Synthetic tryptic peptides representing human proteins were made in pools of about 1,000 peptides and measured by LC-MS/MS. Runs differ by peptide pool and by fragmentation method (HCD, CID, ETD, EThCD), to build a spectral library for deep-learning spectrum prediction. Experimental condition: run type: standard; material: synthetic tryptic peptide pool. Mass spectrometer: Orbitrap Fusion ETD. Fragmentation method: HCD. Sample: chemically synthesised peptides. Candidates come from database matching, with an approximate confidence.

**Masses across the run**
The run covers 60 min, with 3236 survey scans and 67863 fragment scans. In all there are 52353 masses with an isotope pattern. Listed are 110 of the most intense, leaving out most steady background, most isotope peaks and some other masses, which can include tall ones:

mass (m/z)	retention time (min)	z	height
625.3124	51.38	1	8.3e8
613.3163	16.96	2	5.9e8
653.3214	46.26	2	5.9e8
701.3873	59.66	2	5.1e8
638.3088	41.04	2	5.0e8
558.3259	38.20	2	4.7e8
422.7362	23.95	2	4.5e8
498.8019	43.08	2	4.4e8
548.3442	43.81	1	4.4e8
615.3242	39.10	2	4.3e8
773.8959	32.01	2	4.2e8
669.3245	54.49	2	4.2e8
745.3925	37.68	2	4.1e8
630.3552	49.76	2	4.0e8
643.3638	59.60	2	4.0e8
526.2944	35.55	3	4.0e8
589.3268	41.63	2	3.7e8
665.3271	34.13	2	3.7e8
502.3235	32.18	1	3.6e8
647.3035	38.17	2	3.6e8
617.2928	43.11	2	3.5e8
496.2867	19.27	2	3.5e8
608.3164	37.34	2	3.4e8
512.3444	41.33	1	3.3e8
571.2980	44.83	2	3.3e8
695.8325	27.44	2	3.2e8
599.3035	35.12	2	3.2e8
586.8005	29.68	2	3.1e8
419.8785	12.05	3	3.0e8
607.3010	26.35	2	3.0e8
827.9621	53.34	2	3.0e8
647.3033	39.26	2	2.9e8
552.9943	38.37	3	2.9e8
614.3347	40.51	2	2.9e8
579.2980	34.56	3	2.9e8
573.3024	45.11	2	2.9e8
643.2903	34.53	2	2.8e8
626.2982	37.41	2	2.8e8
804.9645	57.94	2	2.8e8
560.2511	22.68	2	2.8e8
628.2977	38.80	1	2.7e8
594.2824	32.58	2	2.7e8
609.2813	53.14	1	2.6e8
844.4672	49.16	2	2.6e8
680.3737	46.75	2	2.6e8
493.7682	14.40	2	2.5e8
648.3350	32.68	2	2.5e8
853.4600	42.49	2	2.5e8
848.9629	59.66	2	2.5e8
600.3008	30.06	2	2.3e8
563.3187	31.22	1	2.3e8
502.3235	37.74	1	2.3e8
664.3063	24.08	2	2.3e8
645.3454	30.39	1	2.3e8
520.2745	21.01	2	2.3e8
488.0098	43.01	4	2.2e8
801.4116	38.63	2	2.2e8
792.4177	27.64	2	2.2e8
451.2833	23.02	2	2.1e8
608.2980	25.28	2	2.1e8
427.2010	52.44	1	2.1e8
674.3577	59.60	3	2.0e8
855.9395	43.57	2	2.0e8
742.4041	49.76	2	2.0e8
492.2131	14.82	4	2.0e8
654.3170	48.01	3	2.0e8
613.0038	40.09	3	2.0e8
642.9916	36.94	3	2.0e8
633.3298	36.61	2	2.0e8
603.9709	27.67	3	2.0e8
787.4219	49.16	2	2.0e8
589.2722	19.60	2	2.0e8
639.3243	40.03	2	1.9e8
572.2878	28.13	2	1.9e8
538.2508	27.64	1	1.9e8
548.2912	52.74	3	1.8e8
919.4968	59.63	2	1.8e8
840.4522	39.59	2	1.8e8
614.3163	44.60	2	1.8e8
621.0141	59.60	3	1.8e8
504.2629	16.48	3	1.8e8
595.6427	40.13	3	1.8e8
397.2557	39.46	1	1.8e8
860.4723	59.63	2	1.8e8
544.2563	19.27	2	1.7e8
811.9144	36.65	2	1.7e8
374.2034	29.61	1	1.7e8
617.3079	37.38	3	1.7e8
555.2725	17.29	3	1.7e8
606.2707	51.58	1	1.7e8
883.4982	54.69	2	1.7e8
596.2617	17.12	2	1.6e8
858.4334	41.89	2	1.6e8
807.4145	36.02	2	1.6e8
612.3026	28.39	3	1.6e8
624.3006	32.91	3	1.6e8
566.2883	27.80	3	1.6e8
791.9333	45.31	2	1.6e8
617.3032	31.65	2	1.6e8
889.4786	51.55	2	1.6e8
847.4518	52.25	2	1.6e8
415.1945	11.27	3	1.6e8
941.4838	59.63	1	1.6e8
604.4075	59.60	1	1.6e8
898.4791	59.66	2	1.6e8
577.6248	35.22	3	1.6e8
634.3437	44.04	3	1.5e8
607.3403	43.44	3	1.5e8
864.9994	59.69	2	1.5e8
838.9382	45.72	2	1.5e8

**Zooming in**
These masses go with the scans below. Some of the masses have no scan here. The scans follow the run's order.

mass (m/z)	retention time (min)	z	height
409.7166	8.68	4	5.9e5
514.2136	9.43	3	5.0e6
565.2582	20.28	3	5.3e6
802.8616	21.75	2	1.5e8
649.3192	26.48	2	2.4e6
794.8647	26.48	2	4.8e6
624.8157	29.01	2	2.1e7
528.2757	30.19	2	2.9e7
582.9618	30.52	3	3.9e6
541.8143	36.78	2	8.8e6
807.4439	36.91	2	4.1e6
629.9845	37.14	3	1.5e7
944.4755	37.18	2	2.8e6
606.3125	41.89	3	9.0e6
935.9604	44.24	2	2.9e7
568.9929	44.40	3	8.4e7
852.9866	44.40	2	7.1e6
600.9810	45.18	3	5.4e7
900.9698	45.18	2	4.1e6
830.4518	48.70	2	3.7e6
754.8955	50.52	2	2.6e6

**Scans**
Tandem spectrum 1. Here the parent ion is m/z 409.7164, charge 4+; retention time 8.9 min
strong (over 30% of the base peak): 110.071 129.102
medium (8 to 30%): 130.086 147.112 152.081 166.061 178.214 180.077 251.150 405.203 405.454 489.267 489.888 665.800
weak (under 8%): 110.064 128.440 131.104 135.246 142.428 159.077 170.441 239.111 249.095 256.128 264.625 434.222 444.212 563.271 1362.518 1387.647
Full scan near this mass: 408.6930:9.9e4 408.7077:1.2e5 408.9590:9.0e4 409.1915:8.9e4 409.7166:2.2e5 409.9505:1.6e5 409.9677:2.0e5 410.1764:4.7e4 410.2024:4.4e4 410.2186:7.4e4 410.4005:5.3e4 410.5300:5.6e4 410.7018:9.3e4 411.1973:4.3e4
Putative peptide: not identified

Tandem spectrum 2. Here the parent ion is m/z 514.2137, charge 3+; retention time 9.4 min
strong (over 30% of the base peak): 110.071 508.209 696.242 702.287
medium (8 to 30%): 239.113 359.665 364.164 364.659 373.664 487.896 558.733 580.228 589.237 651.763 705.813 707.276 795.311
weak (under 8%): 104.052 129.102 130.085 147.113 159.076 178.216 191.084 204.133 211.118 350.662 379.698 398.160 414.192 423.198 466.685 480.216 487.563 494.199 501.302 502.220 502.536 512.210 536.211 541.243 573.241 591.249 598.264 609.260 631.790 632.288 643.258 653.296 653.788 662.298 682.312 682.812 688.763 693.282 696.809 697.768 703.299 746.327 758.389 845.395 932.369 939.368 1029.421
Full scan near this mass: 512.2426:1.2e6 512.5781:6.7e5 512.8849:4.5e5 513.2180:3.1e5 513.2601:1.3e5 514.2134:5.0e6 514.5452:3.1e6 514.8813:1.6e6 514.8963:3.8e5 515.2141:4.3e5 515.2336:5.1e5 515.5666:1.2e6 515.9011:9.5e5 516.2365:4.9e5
Putative peptide: HTGESPHVC[Carbamidomethyl]GDC[Carbamidomethyl]GK
Reliability: 0.99
Labelled peaks: 147.113 = y1, 204.133 = y2, 364.164 = y3, 536.211 = y5, 696.242 = y6, 795.311 = y7, 398.160 = y7(2+), 932.369 = y8, 466.685 = y8(2+), 1029.421 = y9, 558.733 = y10(2+), 651.763 = y12(2+), 702.287 = y13(2+), 239.113 = b2, 512.210 = b5, 609.260 = b6, 746.327 = b7, 373.664 = b7(2+), 845.395 = b8, 423.198 = b8(2+), 589.237 = b11(2+), 697.768 = b13(2+), 129.102 = y1-H2O, 130.085 = y1-NH3, 693.282 = y13-H2O(2+), 494.199 = b5-H2O, 591.249 = b6-H2O, 364.659 = b7-H2O(2+), 414.192 = b8-H2O(2+), 580.228 = b11-H2O(2+), 688.763 = b13-H2O(2+), 211.118 = a2, 508.209 = p-H2O(3+), 159.076 = int. TG, 110.071 = Imm-H

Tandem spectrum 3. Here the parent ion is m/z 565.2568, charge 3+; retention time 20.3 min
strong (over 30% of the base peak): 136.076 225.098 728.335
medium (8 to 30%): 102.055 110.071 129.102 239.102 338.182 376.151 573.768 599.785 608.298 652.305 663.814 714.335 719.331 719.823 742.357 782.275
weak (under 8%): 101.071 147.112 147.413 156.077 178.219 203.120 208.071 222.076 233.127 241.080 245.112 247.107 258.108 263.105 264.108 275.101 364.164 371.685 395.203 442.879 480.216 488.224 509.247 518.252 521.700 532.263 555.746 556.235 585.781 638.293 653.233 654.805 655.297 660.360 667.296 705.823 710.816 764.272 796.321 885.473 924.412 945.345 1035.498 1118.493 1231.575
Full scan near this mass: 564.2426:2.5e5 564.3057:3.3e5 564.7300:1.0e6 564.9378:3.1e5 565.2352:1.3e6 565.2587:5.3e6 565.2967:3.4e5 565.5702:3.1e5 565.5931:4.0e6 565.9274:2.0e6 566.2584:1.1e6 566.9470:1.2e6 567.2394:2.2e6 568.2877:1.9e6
Putative peptide: SHLGHKPYDYQEYG
Reliability: 0.99
Labelled peaks: 239.102 = y2, 225.098 = b2, 338.182 = b3, 395.203 = b4, 532.263 = b5, 660.360 = b6, 1035.498 = b9, 518.252 = b9(2+), 599.785 = b10(2+), 663.814 = b11(2+), 728.335 = b12(2+), 509.247 = b9-H2O(2+), 654.805 = b11-H2O(2+), 655.297 = b11-NH3(2+), 719.331 = b12-H2O(2+), 719.823 = b12-NH3(2+), 258.108 = int. QE, 376.151 = int. PYD, 796.321 = int. PYDYQE, 101.071 = Imm-Q, 102.055 = Imm-E, 110.071 = Imm-H, 136.076 = Imm-Y

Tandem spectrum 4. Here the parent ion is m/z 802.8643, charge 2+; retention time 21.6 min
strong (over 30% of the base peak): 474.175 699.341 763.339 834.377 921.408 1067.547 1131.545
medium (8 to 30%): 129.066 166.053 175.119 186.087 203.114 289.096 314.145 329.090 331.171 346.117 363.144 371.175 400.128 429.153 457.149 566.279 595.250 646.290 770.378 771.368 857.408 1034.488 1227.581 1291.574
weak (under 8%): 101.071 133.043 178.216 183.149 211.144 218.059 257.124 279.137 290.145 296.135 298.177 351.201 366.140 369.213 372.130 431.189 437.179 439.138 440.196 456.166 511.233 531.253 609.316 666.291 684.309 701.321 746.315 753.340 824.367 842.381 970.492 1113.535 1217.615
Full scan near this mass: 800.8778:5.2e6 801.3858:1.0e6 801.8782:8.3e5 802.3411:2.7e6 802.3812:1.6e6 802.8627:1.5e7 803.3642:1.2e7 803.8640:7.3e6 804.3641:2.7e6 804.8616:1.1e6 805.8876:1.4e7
Putative peptide: GAGQC[Carbamidomethyl]PLSAPAGTM[Oxidation]DR
Reliability: 0.99
Labelled peaks: 175.119 = y1, 290.145 = y2, 437.179 = y3, 595.250 = y5, 666.291 = y6, 763.339 = y7, 834.377 = y8, 921.408 = y9, 1034.488 = y10, 1131.545 = y11, 566.279 = y11(2+), 1291.574 = y12, 646.290 = y12(2+), 129.066 = b2, 186.087 = b3, 314.145 = b4, 474.175 = b5, 684.309 = b7, 842.381 = b9, 531.253 = y5-CH4SO, 699.341 = y7-CH4SO, 746.315 = y7-NH3, 770.378 = y8-CH4SO, 857.408 = y9-CH4SO, 970.492 = y10-CH4SO, 1067.547 = y11-CH4SO, 1113.535 = y11-H2O, 1227.581 = y12-CH4SO, 701.321 = y13-H2O(2+), 296.135 = b4-H2O, 456.166 = b5-H2O, 457.149 = b5-NH3, 753.340 = b8-H2O, 824.367 = b9-H2O, 101.071 = a2, 183.149 = int. PL-CO, 211.144 = int. PL, 257.124 = int. AGQ, 289.096 = int. QC[Carbamidomethyl], 298.177 = int. PLS, 346.117 = int. GQC[Carbamidomethyl], 369.213 = int. PLSA, 371.175 = int. C[Carbamidomethyl]PL, 133.043 = Imm-C(cam)

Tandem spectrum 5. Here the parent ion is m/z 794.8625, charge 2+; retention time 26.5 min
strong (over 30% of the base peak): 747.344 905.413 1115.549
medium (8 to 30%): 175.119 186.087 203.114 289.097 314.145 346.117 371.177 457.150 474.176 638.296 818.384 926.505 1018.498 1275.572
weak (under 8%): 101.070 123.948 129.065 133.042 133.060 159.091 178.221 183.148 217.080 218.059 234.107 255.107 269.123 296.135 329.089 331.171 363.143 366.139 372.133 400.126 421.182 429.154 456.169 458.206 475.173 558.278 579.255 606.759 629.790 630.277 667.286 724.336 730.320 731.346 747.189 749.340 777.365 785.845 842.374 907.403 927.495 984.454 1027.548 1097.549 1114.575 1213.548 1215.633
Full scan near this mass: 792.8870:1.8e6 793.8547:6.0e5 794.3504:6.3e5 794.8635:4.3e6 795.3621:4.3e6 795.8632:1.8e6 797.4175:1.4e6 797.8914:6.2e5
Against scan 4, the neutral mass is about 16.00 Da lighter. Recurring here: scan 4's b2, b3, b4, b5, b9 and y1. Shifted by that mass: scan 4's y3 to 421.182, y5 to 579.255, y7 to 747.344, y8 to 818.384, y9 to 905.413.
Putative peptide: GAGQC[Carbamidomethyl]PLSAPAGTMDR
Reliability: 0.99
Labelled peaks: 175.119 = y1, 421.182 = y3, 579.255 = y5, 747.344 = y7, 818.384 = y8, 905.413 = y9, 1018.498 = y10, 1115.549 = y11, 558.278 = y11(2+), 1275.572 = y12, 638.296 = y12(2+), 129.065 = b2, 186.087 = b3, 314.145 = b4, 474.176 = b5, 842.374 = b9, 730.320 = y7-NH3, 1097.549 = y11-H2O, 296.135 = b4-H2O, 456.169 = b5-H2O, 457.150 = b5-NH3, 667.286 = b7-NH3, 101.070 = a2, 289.097 = int. QC[Carbamidomethyl], 346.117 = int. GQC[Carbamidomethyl], 371.177 = int. C[Carbamidomethyl]PL, 458.206 = int. C[Carbamidomethyl]PLS, 133.042 = Imm-C(cam), 475.173 = b5 M+1

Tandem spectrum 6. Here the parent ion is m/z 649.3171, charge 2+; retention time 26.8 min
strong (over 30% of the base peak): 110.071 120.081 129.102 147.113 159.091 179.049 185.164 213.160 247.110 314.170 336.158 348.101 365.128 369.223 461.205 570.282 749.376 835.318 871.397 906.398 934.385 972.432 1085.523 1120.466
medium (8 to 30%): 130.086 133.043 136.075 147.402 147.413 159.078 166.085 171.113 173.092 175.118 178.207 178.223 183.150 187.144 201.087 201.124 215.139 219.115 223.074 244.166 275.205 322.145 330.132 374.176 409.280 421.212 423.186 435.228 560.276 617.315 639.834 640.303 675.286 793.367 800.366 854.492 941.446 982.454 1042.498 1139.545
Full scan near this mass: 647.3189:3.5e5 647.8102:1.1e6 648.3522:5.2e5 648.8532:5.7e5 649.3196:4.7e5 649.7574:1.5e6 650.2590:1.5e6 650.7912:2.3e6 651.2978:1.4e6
Putative peptide: no peptide assigned

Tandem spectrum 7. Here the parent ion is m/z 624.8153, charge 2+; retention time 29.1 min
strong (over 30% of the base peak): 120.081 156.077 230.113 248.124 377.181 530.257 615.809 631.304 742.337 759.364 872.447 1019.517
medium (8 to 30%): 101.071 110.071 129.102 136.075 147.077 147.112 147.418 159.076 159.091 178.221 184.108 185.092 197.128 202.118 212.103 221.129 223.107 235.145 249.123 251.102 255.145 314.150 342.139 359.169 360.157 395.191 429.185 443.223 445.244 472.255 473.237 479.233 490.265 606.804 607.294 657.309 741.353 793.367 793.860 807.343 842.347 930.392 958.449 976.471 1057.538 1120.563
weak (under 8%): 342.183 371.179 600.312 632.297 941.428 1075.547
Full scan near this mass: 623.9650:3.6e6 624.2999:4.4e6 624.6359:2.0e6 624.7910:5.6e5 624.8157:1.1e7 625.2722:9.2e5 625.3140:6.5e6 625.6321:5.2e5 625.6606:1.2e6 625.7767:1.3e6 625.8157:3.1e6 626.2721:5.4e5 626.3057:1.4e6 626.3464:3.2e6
Putative peptide: QTFLQTSTSVH
Reliability: 0.99
Labelled peaks: 156.077 = y1, 255.145 = y2, 443.223 = y4, 530.257 = y5, 631.304 = y6, 759.364 = y7, 872.447 = y8, 1019.517 = y9, 1120.563 = y10, 230.113 = b2, 377.181 = b3, 490.265 = b4, 741.353 = y7-H2O, 742.337 = y7-NH3, 371.179 = y7-H2O(2+), 212.103 = b2-H2O, 359.169 = b3-H2O, 360.157 = b3-NH3, 472.255 = b4-H2O, 473.237 = b4-NH3, 600.312 = b5-H2O, 976.471 = b9-H2O, 1075.547 = b10-H2O, 101.071 = a1, 202.118 = a2, 615.809 = p-H2O(2+), 221.129 = int. TF-CO, 249.123 = int. TF, 110.071 = Imm-H, 120.081 = Imm-F, 632.297 = y6 M+1

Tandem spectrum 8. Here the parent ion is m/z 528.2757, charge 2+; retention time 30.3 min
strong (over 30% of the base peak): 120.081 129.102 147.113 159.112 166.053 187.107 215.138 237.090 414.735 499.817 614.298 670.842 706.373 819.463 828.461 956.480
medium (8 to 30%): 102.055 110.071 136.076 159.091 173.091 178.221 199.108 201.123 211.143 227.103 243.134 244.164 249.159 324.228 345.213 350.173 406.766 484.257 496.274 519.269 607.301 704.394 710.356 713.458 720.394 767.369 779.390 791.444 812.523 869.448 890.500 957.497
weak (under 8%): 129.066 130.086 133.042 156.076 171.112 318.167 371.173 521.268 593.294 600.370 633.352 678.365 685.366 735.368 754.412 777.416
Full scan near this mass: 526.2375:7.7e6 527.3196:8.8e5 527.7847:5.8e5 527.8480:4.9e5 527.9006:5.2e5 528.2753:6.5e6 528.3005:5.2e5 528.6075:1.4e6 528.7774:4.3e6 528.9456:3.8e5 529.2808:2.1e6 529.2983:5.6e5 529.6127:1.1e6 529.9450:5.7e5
Putative peptide: VSDKYLLAM[Oxidation]
Reliability: 0.99
Labelled peaks: 166.053 = y1, 237.090 = y2, 350.173 = y3, 754.412 = y6, 869.448 = y7, 956.480 = y8, 187.107 = b2, 593.294 = b5, 706.373 = b6, 819.463 = b7, 890.500 = b8, 102.055 = y1-CH4SO, 173.091 = y2-CH4SO, 159.112 = a2, 496.274 = p-CH4SO(2+), 519.269 = p-H2O(2+), 136.076 = Imm-Y, 957.497 = y8 M+1

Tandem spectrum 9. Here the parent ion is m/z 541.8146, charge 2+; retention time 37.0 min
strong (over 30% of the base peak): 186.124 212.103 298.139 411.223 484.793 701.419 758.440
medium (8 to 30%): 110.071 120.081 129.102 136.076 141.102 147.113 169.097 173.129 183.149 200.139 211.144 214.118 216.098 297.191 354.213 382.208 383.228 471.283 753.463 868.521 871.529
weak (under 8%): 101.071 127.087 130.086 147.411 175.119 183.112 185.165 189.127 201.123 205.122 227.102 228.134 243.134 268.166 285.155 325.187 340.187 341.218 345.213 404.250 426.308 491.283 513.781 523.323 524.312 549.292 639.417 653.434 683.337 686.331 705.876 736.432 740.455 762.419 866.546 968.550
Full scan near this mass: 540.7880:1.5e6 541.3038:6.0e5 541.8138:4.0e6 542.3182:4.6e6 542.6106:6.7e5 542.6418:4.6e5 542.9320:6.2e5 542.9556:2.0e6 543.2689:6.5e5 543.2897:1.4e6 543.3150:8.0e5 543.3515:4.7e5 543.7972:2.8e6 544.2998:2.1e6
Putative peptide: no confident match

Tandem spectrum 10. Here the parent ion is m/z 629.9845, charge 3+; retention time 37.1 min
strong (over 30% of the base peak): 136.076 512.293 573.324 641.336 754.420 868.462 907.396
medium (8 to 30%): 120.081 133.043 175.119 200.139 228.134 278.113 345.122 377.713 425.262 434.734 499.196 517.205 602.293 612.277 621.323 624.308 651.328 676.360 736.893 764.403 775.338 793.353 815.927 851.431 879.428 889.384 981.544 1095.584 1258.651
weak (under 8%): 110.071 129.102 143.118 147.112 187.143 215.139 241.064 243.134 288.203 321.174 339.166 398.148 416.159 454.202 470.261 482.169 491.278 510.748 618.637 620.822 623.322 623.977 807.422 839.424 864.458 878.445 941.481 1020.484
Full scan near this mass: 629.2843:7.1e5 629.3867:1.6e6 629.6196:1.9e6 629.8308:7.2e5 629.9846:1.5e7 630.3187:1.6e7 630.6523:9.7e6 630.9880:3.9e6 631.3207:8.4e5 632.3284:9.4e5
Putative peptide: C[Carbamidomethyl]PSATIYNINIESHLR
Reliability: 0.99
Labelled peaks: 175.119 = y1, 288.203 = y2, 425.262 = y3, 512.293 = y4, 641.336 = y5, 321.174 = y5(2+), 754.420 = y6, 377.713 = y6(2+), 868.462 = y7, 434.734 = y7(2+), 981.544 = y8, 491.278 = y8(2+), 1095.584 = y9, 1258.651 = y10, 736.893 = y12(2+), 815.927 = y14(2+), 864.458 = y15(2+), 345.122 = b3, 416.159 = b4, 517.205 = b5, 793.353 = b7, 907.396 = b8, 1020.484 = b9, 623.322 = y5-H2O, 851.431 = y7-NH3, 620.822 = y10-H2O(2+), 807.422 = y14-NH3(2+), 398.148 = b4-H2O, 499.196 = b5-H2O, 612.277 = b6-H2O, 775.338 = b7-H2O, 889.384 = b8-H2O, 133.043 = a1, 623.977 = p-H2O(3+), 624.308 = p-NH3(3+), 187.143 = int. TI-CO, 200.139 = int. NI-CO, 215.139 = int. TI, 228.134 = int. NI, 243.134 = int. IE, 278.113 = int. YN, 470.261 = int. INIE, 110.071 = Imm-H, 136.076 = Imm-Y

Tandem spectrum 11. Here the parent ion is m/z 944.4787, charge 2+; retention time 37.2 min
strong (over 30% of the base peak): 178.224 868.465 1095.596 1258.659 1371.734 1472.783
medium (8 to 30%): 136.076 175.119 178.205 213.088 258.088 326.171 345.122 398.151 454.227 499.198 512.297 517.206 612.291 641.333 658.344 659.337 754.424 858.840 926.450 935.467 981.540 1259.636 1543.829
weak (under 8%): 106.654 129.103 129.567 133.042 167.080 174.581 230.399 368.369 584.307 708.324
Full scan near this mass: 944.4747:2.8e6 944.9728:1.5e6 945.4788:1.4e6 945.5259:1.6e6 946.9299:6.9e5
Same neutral mass as scan 10, at another charge and at about the same time. Recurring here: scan 10's y1, y4, y5, y6, y7, y8, y9 and y10.
Putative peptide: C[Carbamidomethyl]PSATIYNINIESHLR
Reliability: 0.90
Labelled peaks: 175.119 = y1, 512.297 = y4, 641.333 = y5, 754.424 = y6, 868.465 = y7, 981.540 = y8, 1095.596 = y9, 1258.659 = y10, 1371.734 = y11, 1472.783 = y12, 1543.829 = y13, 258.088 = b2, 345.122 = b3, 517.206 = b5, 398.151 = b4-H2O, 499.198 = b5-H2O, 612.291 = b6-H2O, 133.042 = a1, 935.467 = p-H2O(2+), 136.076 = Imm-Y

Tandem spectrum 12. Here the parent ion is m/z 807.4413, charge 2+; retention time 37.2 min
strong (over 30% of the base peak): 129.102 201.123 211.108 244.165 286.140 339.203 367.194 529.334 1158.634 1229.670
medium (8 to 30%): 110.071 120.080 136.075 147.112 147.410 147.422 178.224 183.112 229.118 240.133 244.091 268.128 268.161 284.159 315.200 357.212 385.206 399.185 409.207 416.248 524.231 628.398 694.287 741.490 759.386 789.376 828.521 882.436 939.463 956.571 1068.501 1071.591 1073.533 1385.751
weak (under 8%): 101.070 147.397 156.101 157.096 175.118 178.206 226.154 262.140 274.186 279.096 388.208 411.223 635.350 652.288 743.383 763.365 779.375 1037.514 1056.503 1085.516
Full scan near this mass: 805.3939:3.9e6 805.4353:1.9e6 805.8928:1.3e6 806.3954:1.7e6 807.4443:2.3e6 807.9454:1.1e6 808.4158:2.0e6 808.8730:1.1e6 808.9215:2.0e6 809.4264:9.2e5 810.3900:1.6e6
Putative peptide: EVGVASDQSLVLTAPK
Reliability: 0.99
Labelled peaks: 147.112 = y1, 244.165 = y2, 315.200 = y3, 416.248 = y4, 529.334 = y5, 628.398 = y6, 741.490 = y7, 828.521 = y8, 956.571 = y9, 1071.591 = y10, 1158.634 = y11, 1229.670 = y12, 1385.751 = y14, 229.118 = b2, 286.140 = b3, 385.206 = b4, 129.102 = y1-H2O, 226.154 = y2-H2O, 211.108 = b2-H2O, 268.128 = b3-H2O, 367.194 = b4-H2O, 1068.501 = b11-NH3, 201.123 = a2, 357.212 = a4, 157.096 = int. VG, 244.091 = int. DQ, 101.070 = Imm-Q

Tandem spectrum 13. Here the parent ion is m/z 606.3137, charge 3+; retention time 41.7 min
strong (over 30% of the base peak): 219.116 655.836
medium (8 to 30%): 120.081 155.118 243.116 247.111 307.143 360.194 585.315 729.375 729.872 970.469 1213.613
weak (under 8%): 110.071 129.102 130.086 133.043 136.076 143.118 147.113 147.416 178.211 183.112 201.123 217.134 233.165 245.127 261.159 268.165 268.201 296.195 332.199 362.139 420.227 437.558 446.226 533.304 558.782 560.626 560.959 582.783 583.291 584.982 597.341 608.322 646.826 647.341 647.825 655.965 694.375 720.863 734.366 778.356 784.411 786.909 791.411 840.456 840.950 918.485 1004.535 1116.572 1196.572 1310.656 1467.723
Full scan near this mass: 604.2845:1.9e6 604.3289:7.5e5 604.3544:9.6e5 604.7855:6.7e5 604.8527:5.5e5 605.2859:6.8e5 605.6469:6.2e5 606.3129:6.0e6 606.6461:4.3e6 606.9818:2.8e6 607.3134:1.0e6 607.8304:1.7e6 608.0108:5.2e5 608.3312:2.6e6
Putative peptide: M[Oxidation]VIFPPGFQHNLLC[Carbamidomethyl]K
Reliability: 0.99
Labelled peaks: 147.113 = y1, 307.143 = y2, 420.227 = y3, 533.304 = y4, 784.411 = y6, 558.782 = y9(2+), 1213.613 = y10, 1310.656 = y11, 655.836 = y11(2+), 729.375 = y12(2+), 247.111 = b2, 360.194 = b3, 129.102 = y1-H2O, 130.086 = y1-NH3, 720.863 = y12-NH3(2+), 183.112 = b2-CH4SO, 296.195 = b3-CH4SO, 219.116 = a2, 332.199 = a3, 584.982 = p-CH4SO(3+), 217.134 = int. FP-CO, 233.165 = int. IF-CO, 245.127 = int. FP, 261.159 = int. IF, 110.071 = Imm-H, 120.081 = Imm-F, 133.043 = Imm-C(cam), 729.872 = y12(2+) M+1

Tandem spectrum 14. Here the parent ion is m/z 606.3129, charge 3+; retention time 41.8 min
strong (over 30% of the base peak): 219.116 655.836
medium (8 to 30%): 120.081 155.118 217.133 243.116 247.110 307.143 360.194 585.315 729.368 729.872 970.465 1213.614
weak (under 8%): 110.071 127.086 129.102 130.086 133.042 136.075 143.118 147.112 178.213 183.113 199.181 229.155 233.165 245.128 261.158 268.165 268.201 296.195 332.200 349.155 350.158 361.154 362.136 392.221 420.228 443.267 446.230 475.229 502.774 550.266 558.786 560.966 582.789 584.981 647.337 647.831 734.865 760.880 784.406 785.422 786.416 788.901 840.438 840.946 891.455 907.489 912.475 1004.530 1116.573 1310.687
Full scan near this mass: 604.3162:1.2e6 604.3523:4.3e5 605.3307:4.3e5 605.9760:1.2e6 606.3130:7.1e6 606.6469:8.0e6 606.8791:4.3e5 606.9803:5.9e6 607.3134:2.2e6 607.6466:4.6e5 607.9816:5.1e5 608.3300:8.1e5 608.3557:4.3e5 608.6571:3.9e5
The same precursor as scan 13 and at about the same time. The peaks in common include scan 13's y1, y2, y3, y6, y9(2+), y10, y11(2+) and y12(2+).
Putative peptide: M[Oxidation]VIFPPGFQHNLLC[Carbamidomethyl]K
Reliability: 0.99
Labelled peaks: 147.112 = y1, 307.143 = y2, 420.228 = y3, 784.406 = y6, 912.475 = y7, 1116.573 = y9, 558.786 = y9(2+), 1213.614 = y10, 1310.687 = y11, 655.836 = y11(2+), 729.368 = y12(2+), 247.110 = b2, 360.194 = b3, 129.102 = y1-H2O, 130.086 = y1-NH3, 550.266 = y9-NH3(2+), 183.113 = b2-CH4SO, 296.195 = b3-CH4SO, 443.267 = b4-CH4SO, 219.116 = a2, 332.200 = a3, 584.981 = p-CH4SO(3+), 217.133 = int. FP-CO, 233.165 = int. IF-CO, 245.128 = int. FP, 261.158 = int. IF, 110.071 = Imm-H, 120.081 = Imm-F, 133.042 = Imm-C(cam), 585.315 = p-CH4SO(3+) M+1, 729.872 = y12(2+) M+1, 785.422 = y6 M+1, 786.416 = y6 M+2

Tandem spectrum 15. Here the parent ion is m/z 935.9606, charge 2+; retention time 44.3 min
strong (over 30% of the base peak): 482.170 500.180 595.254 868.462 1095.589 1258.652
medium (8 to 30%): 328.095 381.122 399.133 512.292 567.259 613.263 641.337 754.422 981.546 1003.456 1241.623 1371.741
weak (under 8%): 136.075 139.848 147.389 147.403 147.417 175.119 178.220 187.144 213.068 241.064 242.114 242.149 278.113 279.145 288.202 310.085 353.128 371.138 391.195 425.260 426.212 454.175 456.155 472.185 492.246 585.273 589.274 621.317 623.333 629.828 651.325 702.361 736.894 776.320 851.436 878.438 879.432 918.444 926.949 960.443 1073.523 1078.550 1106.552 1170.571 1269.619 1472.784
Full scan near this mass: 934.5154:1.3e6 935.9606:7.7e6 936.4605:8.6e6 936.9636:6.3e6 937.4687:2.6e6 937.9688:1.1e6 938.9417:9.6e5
Relative to scan 10, this peptide measures about 17.03 Da lighter. Shared peaks include scan 10's y4, y5, y6, y7, y8, y9, y10 and y12(2+). Moved by the same mass: that scan's b3 to 328.095, b4 to 399.133, b5 to 500.180, b7 to 776.320, b9 to 1003.456.
Putative peptide: C[Pyro-carbamidomethyl]PSATIYNINIESHLR
Reliability: 0.75
Alternatives: other (0.25)
Labelled peaks: 175.119 = y1, 288.202 = y2, 425.260 = y3, 512.292 = y4, 641.337 = y5, 754.422 = y6, 868.462 = y7, 981.546 = y8, 1095.589 = y9, 1258.652 = y10, 629.828 = y10(2+), 1371.741 = y11, 1472.784 = y12, 736.894 = y12(2+), 241.064 = b2, 328.095 = b3, 399.133 = b4, 500.180 = b5, 613.263 = b6, 776.320 = b7, 1003.456 = b9, 851.436 = y7-NH3, 1241.623 = y10-NH3, 621.317 = y10-NH3(2+), 310.085 = b3-H2O, 381.122 = b4-H2O, 482.170 = b5-H2O, 595.254 = b6-H2O, 213.068 = a2, 371.138 = a4, 472.185 = a5, 585.273 = a6, 926.949 = p-H2O(2+), 278.113 = int. YN, 391.195 = int. IYN, 492.246 = int. TIYN, 136.075 = Imm-Y

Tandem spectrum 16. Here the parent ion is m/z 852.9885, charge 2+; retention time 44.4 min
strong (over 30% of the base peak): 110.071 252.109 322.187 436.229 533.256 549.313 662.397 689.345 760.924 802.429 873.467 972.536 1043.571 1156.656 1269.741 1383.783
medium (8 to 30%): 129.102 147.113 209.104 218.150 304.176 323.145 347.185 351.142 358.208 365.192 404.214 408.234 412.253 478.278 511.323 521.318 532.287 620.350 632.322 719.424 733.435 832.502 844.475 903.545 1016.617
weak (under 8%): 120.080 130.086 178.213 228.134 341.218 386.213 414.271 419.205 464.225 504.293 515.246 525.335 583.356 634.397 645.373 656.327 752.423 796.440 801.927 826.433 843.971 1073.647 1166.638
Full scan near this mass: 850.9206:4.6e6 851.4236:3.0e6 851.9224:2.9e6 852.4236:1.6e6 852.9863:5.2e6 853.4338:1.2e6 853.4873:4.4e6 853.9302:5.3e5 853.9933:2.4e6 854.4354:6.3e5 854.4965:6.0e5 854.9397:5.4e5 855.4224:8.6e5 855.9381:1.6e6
Putative peptide: IAHNIIAVALGVEGEAK
Reliability: 0.99
Labelled peaks: 147.113 = y1, 218.150 = y2, 404.214 = y4, 533.256 = y5, 632.322 = y6, 689.345 = y7, 802.429 = y8, 873.467 = y9, 972.536 = y10, 1043.571 = y11, 1156.656 = y12, 1269.741 = y13, 1383.783 = y14, 760.924 = y15(2+), 796.440 = y16(2+), 322.187 = b3, 436.229 = b4, 549.313 = b5, 662.397 = b6, 733.435 = b7, 832.502 = b8, 903.545 = b9, 1016.617 = b10, 1073.647 = b11, 129.102 = y1-H2O, 130.086 = y1-NH3, 515.246 = y5-H2O, 304.176 = b3-H2O, 419.205 = b4-NH3, 532.287 = b5-NH3, 645.373 = b6-NH3, 408.234 = a4, 521.318 = a5, 634.397 = a6, 843.971 = p-H2O(2+), 844.475 = p-NH3(2+), 209.104 = int. AH, 228.134 = int. NI, 252.109 = int. HN, 323.145 = int. AHN, 341.218 = int. NII, 365.192 = int. HNI, 412.253 = int. NIIA, 478.278 = int. HNII, 110.071 = Imm-H

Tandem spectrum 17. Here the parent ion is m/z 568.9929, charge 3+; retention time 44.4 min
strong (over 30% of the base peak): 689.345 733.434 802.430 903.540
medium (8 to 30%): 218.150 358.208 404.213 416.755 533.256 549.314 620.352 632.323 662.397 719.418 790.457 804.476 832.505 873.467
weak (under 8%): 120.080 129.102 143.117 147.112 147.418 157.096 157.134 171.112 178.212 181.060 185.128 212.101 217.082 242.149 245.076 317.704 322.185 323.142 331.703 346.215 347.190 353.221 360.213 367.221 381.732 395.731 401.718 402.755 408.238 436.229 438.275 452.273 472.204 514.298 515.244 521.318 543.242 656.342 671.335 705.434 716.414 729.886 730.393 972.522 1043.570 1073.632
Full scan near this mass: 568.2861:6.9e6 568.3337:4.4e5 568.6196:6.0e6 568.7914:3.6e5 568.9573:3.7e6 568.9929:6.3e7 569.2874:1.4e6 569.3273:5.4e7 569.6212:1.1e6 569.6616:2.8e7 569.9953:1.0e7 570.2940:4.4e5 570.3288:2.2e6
Same neutral mass as scan 16, at another charge and at about the same time. Shared peaks include scan 16's y2, y4, y5, y6, y7, y8, y9 and y11.
Putative peptide: IAHNIIAVALGVEGEAK
Reliability: 0.99
Labelled peaks: 147.112 = y1, 218.150 = y2, 347.190 = y3, 404.213 = y4, 533.256 = y5, 632.323 = y6, 689.345 = y7, 802.430 = y8, 401.718 = y8(2+), 873.467 = y9, 1043.570 = y11, 185.128 = b2, 322.185 = b3, 436.229 = b4, 549.314 = b5, 662.397 = b6, 331.703 = b6(2+), 733.434 = b7, 367.221 = b7(2+), 832.505 = b8, 416.755 = b8(2+), 903.540 = b9, 452.273 = b9(2+), 129.102 = y1-H2O, 515.244 = y5-H2O, 671.335 = y7-H2O, 716.414 = b7-NH3, 408.238 = b8-NH3(2+), 157.134 = a2, 521.318 = a5, 705.434 = a7, 143.117 = int. AV-CO, 157.096 = int. GV, 171.112 = int. AV, 242.149 = int. AVA, 323.142 = int. AHN

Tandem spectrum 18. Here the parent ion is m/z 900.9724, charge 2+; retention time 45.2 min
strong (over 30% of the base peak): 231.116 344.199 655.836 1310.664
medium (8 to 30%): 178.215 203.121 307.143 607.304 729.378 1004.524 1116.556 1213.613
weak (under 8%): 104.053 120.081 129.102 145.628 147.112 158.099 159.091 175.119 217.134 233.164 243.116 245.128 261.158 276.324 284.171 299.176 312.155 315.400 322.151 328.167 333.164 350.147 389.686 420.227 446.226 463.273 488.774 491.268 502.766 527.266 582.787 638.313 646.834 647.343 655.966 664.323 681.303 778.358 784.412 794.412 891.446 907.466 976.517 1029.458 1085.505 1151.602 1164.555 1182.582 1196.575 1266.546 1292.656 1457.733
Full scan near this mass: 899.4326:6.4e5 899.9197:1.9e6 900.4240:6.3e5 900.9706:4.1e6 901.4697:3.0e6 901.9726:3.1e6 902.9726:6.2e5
Against scan 14, this peptide measures about 15.99 Da lighter. The peaks in common include that scan's y1, y2, y3, y6, y9, y10, y11 and y11(2+). Moved by the same mass: that scan's b3 to 344.199.
Putative peptide: MVIFPPGFQHNLLC[Carbamidomethyl]K
Reliability: 0.99
Labelled peaks: 147.112 = y1, 307.143 = y2, 420.227 = y3, 784.412 = y6, 1116.556 = y9, 1213.613 = y10, 607.304 = y10(2+), 1310.664 = y11, 655.836 = y11(2+), 1457.733 = y12, 231.116 = b2, 344.199 = b3, 491.268 = b4, 129.102 = y1-H2O, 1196.575 = y10-NH3, 203.121 = a2, 463.273 = a4, 217.134 = int. FP-CO, 233.164 = int. IF-CO, 245.128 = int. FP, 261.158 = int. IF, 527.266 = int. PPGFQ, 664.323 = int. PPGFQH, 681.303 = int. PGFQHN, 104.053 = Imm-M, 120.081 = Imm-F

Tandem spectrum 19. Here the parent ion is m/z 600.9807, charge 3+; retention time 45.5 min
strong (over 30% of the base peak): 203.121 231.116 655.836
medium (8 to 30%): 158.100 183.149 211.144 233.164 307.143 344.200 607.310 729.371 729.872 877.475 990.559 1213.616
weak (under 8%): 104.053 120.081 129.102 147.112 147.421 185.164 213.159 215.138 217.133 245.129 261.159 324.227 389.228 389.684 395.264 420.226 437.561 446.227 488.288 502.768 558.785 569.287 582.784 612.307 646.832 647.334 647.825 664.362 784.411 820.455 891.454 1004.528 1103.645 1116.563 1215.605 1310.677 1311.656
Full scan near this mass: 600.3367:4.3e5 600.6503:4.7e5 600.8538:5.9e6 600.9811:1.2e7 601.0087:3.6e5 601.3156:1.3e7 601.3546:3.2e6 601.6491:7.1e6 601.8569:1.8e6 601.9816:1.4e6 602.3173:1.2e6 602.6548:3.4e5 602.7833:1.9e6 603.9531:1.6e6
Same neutral mass as scan 18, in a different charge state and at about the same time. The peaks in common include scan 18's y1, y2, y3, y6, y9, y10, y10(2+) and y11(2+).
Putative peptide: MVIFPPGFQHNLLC[Carbamidomethyl]K
Reliability: 0.99
Labelled peaks: 147.112 = y1, 307.143 = y2, 420.226 = y3, 784.411 = y6, 1116.563 = y9, 558.785 = y9(2+), 1213.616 = y10, 607.310 = y10(2+), 655.836 = y11(2+), 729.371 = y12(2+), 231.116 = b2, 344.200 = b3, 129.102 = y1-H2O, 203.121 = a2, 185.164 = int. VI-CO, 213.159 = int. VI, 217.133 = int. FP-CO, 233.164 = int. IF-CO, 245.129 = int. FP, 261.159 = int. IF, 104.053 = Imm-M, 120.081 = Imm-F, 729.872 = y12(2+) M+1

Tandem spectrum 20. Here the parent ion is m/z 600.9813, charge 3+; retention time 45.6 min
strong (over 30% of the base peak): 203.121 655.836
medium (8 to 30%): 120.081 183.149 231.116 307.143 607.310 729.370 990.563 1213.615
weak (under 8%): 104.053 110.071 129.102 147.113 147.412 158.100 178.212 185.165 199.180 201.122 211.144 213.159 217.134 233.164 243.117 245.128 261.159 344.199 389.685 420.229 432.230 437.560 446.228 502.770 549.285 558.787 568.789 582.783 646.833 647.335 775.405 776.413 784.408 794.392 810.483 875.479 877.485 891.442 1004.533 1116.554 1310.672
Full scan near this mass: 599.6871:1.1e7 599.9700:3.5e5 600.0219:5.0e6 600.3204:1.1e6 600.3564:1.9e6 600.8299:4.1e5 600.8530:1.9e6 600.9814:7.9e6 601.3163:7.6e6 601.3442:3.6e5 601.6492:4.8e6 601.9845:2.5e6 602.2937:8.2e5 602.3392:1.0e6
The same precursor as scan 19 and at about the same time. Shared peaks include that scan's y3, y6, y9, y9(2+), y10, y10(2+), y11(2+) and y12(2+).
Putative peptide: MVIFPPGFQHNLLC[Carbamidomethyl]K
Reliability: 0.99
Labelled peaks: 147.113 = y1, 307.143 = y2, 420.229 = y3, 784.408 = y6, 1116.554 = y9, 558.787 = y9(2+), 1213.615 = y10, 607.310 = y10(2+), 1310.672 = y11, 655.836 = y11(2+), 729.370 = y12(2+), 231.116 = b2, 344.199 = b3, 129.102 = y1-H2O, 568.789 = b10-H2O(2+), 203.121 = a2, 185.165 = int. VI-CO, 213.159 = int. VI, 217.134 = int. FP-CO, 233.164 = int. IF-CO, 245.128 = int. FP, 261.159 = int. IF, 104.053 = Imm-M, 110.071 = Imm-H, 120.081 = Imm-F

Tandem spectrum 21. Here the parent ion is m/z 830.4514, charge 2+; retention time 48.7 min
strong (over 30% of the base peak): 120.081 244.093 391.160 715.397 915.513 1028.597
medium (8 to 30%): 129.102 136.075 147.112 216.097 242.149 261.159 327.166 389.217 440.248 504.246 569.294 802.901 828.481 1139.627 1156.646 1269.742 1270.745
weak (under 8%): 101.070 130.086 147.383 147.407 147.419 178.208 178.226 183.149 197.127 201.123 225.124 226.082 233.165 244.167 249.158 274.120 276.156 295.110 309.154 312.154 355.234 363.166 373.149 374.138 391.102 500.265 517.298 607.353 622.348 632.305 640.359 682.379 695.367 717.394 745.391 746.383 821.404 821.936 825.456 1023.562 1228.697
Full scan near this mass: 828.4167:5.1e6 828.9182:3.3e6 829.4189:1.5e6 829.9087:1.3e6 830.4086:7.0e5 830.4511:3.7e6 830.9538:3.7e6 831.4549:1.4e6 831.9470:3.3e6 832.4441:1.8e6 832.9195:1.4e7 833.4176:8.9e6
Putative peptide: NEFLQLSLPTQLEK
Reliability: 0.99
Labelled peaks: 147.112 = y1, 276.156 = y2, 517.298 = y4, 715.397 = y6, 828.481 = y7, 915.513 = y8, 1028.597 = y9, 1156.646 = y10, 1269.742 = y11, 244.093 = b2, 391.160 = b3, 504.246 = b4, 632.305 = b5, 745.391 = b6, 129.102 = y1-H2O, 130.086 = y1-NH3, 500.265 = y4-NH3, 1139.627 = y10-NH3, 226.082 = b2-H2O, 373.149 = b3-H2O, 374.138 = b3-NH3, 216.097 = a2, 363.166 = a3, 717.394 = a6, 821.936 = p-NH3(2+), 201.123 = int. LS, 233.165 = int. FL-CO, 242.149 = int. LQ, 261.159 = int. FL, 309.154 = int. PTQ-H2O, 327.166 = int. PTQ, 355.234 = int. LQL, 389.217 = int. FLQ, 440.248 = int. LPTQ, 569.294 = int. PTQLE, 101.070 = Imm-Q, 120.081 = Imm-F, 746.383 = b6 M+1, 1270.745 = y11 M+1

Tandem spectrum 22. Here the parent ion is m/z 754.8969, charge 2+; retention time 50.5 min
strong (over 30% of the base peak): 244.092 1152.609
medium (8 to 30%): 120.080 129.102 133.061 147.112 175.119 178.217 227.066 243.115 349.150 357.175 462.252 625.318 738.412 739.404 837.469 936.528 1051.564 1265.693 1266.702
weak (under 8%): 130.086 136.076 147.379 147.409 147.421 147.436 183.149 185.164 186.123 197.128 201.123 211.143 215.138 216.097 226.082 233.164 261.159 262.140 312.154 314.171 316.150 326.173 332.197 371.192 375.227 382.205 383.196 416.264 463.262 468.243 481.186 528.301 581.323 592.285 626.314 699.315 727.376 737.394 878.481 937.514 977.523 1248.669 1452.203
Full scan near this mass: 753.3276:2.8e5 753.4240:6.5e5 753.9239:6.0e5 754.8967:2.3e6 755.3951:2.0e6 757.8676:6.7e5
Putative peptide: DQITDVVLYSLDK
Reliability: 0.99
Labelled peaks: 147.112 = y1, 262.140 = y2, 375.227 = y3, 462.252 = y4, 625.318 = y5, 738.412 = y6, 837.469 = y7, 936.528 = y8, 1051.564 = y9, 1152.609 = y10, 1265.693 = y11, 244.092 = b2, 357.175 = b3, 129.102 = y1-H2O, 130.086 = y1-NH3, 1248.669 = y11-NH3, 226.082 = b2-H2O, 227.066 = b2-NH3, 216.097 = a2, 197.128 = int. IT-H2O, 201.123 = int. SL, 215.138 = int. IT, 314.171 = int. DVV, 316.150 = int. TDV, 136.076 = Imm-Y, 463.262 = y4 M+1, 626.314 = y5 M+1, 739.404 = y6 M+1, 1266.702 = y11 M+1

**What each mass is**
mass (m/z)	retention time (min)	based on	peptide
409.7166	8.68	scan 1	unlabelled
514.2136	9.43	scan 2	HTGESPHVC[Carbamidomethyl]GDC[Carbamidomethyl]GK
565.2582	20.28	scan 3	SHLGHKPYDYQEYG
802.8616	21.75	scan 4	GAGQC[Carbamidomethyl]PLSAPAGTM[Oxidation]DR
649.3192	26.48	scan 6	unlabelled
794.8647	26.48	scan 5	GAGQC[Carbamidomethyl]PLSAPAGTMDR
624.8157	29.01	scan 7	QTFLQTSTSVH
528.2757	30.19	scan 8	VSDKYLLAM[Oxidation]
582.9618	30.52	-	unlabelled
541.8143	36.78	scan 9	unlabelled
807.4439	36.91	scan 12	EVGVASDQSLVLTAPK
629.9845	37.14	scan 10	C[Carbamidomethyl]PSATIYNINIESHLR
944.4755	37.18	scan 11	C[Carbamidomethyl]PSATIYNINIESHLR
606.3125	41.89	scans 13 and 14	M[Oxidation]VIFPPGFQHNLLC[Carbamidomethyl]K
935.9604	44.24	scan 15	C[Pyro-carbamidomethyl]PSATIYNINIESHLR (uncertain)
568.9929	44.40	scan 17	IAHNIIAVALGVEGEAK
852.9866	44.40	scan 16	IAHNIIAVALGVEGEAK
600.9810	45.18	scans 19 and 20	MVIFPPGFQHNLLC[Carbamidomethyl]K
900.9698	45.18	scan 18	MVIFPPGFQHNLLC[Carbamidomethyl]K
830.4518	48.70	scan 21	NEFLQLSLPTQLEK
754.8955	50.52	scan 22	DQITDVVLYSLDK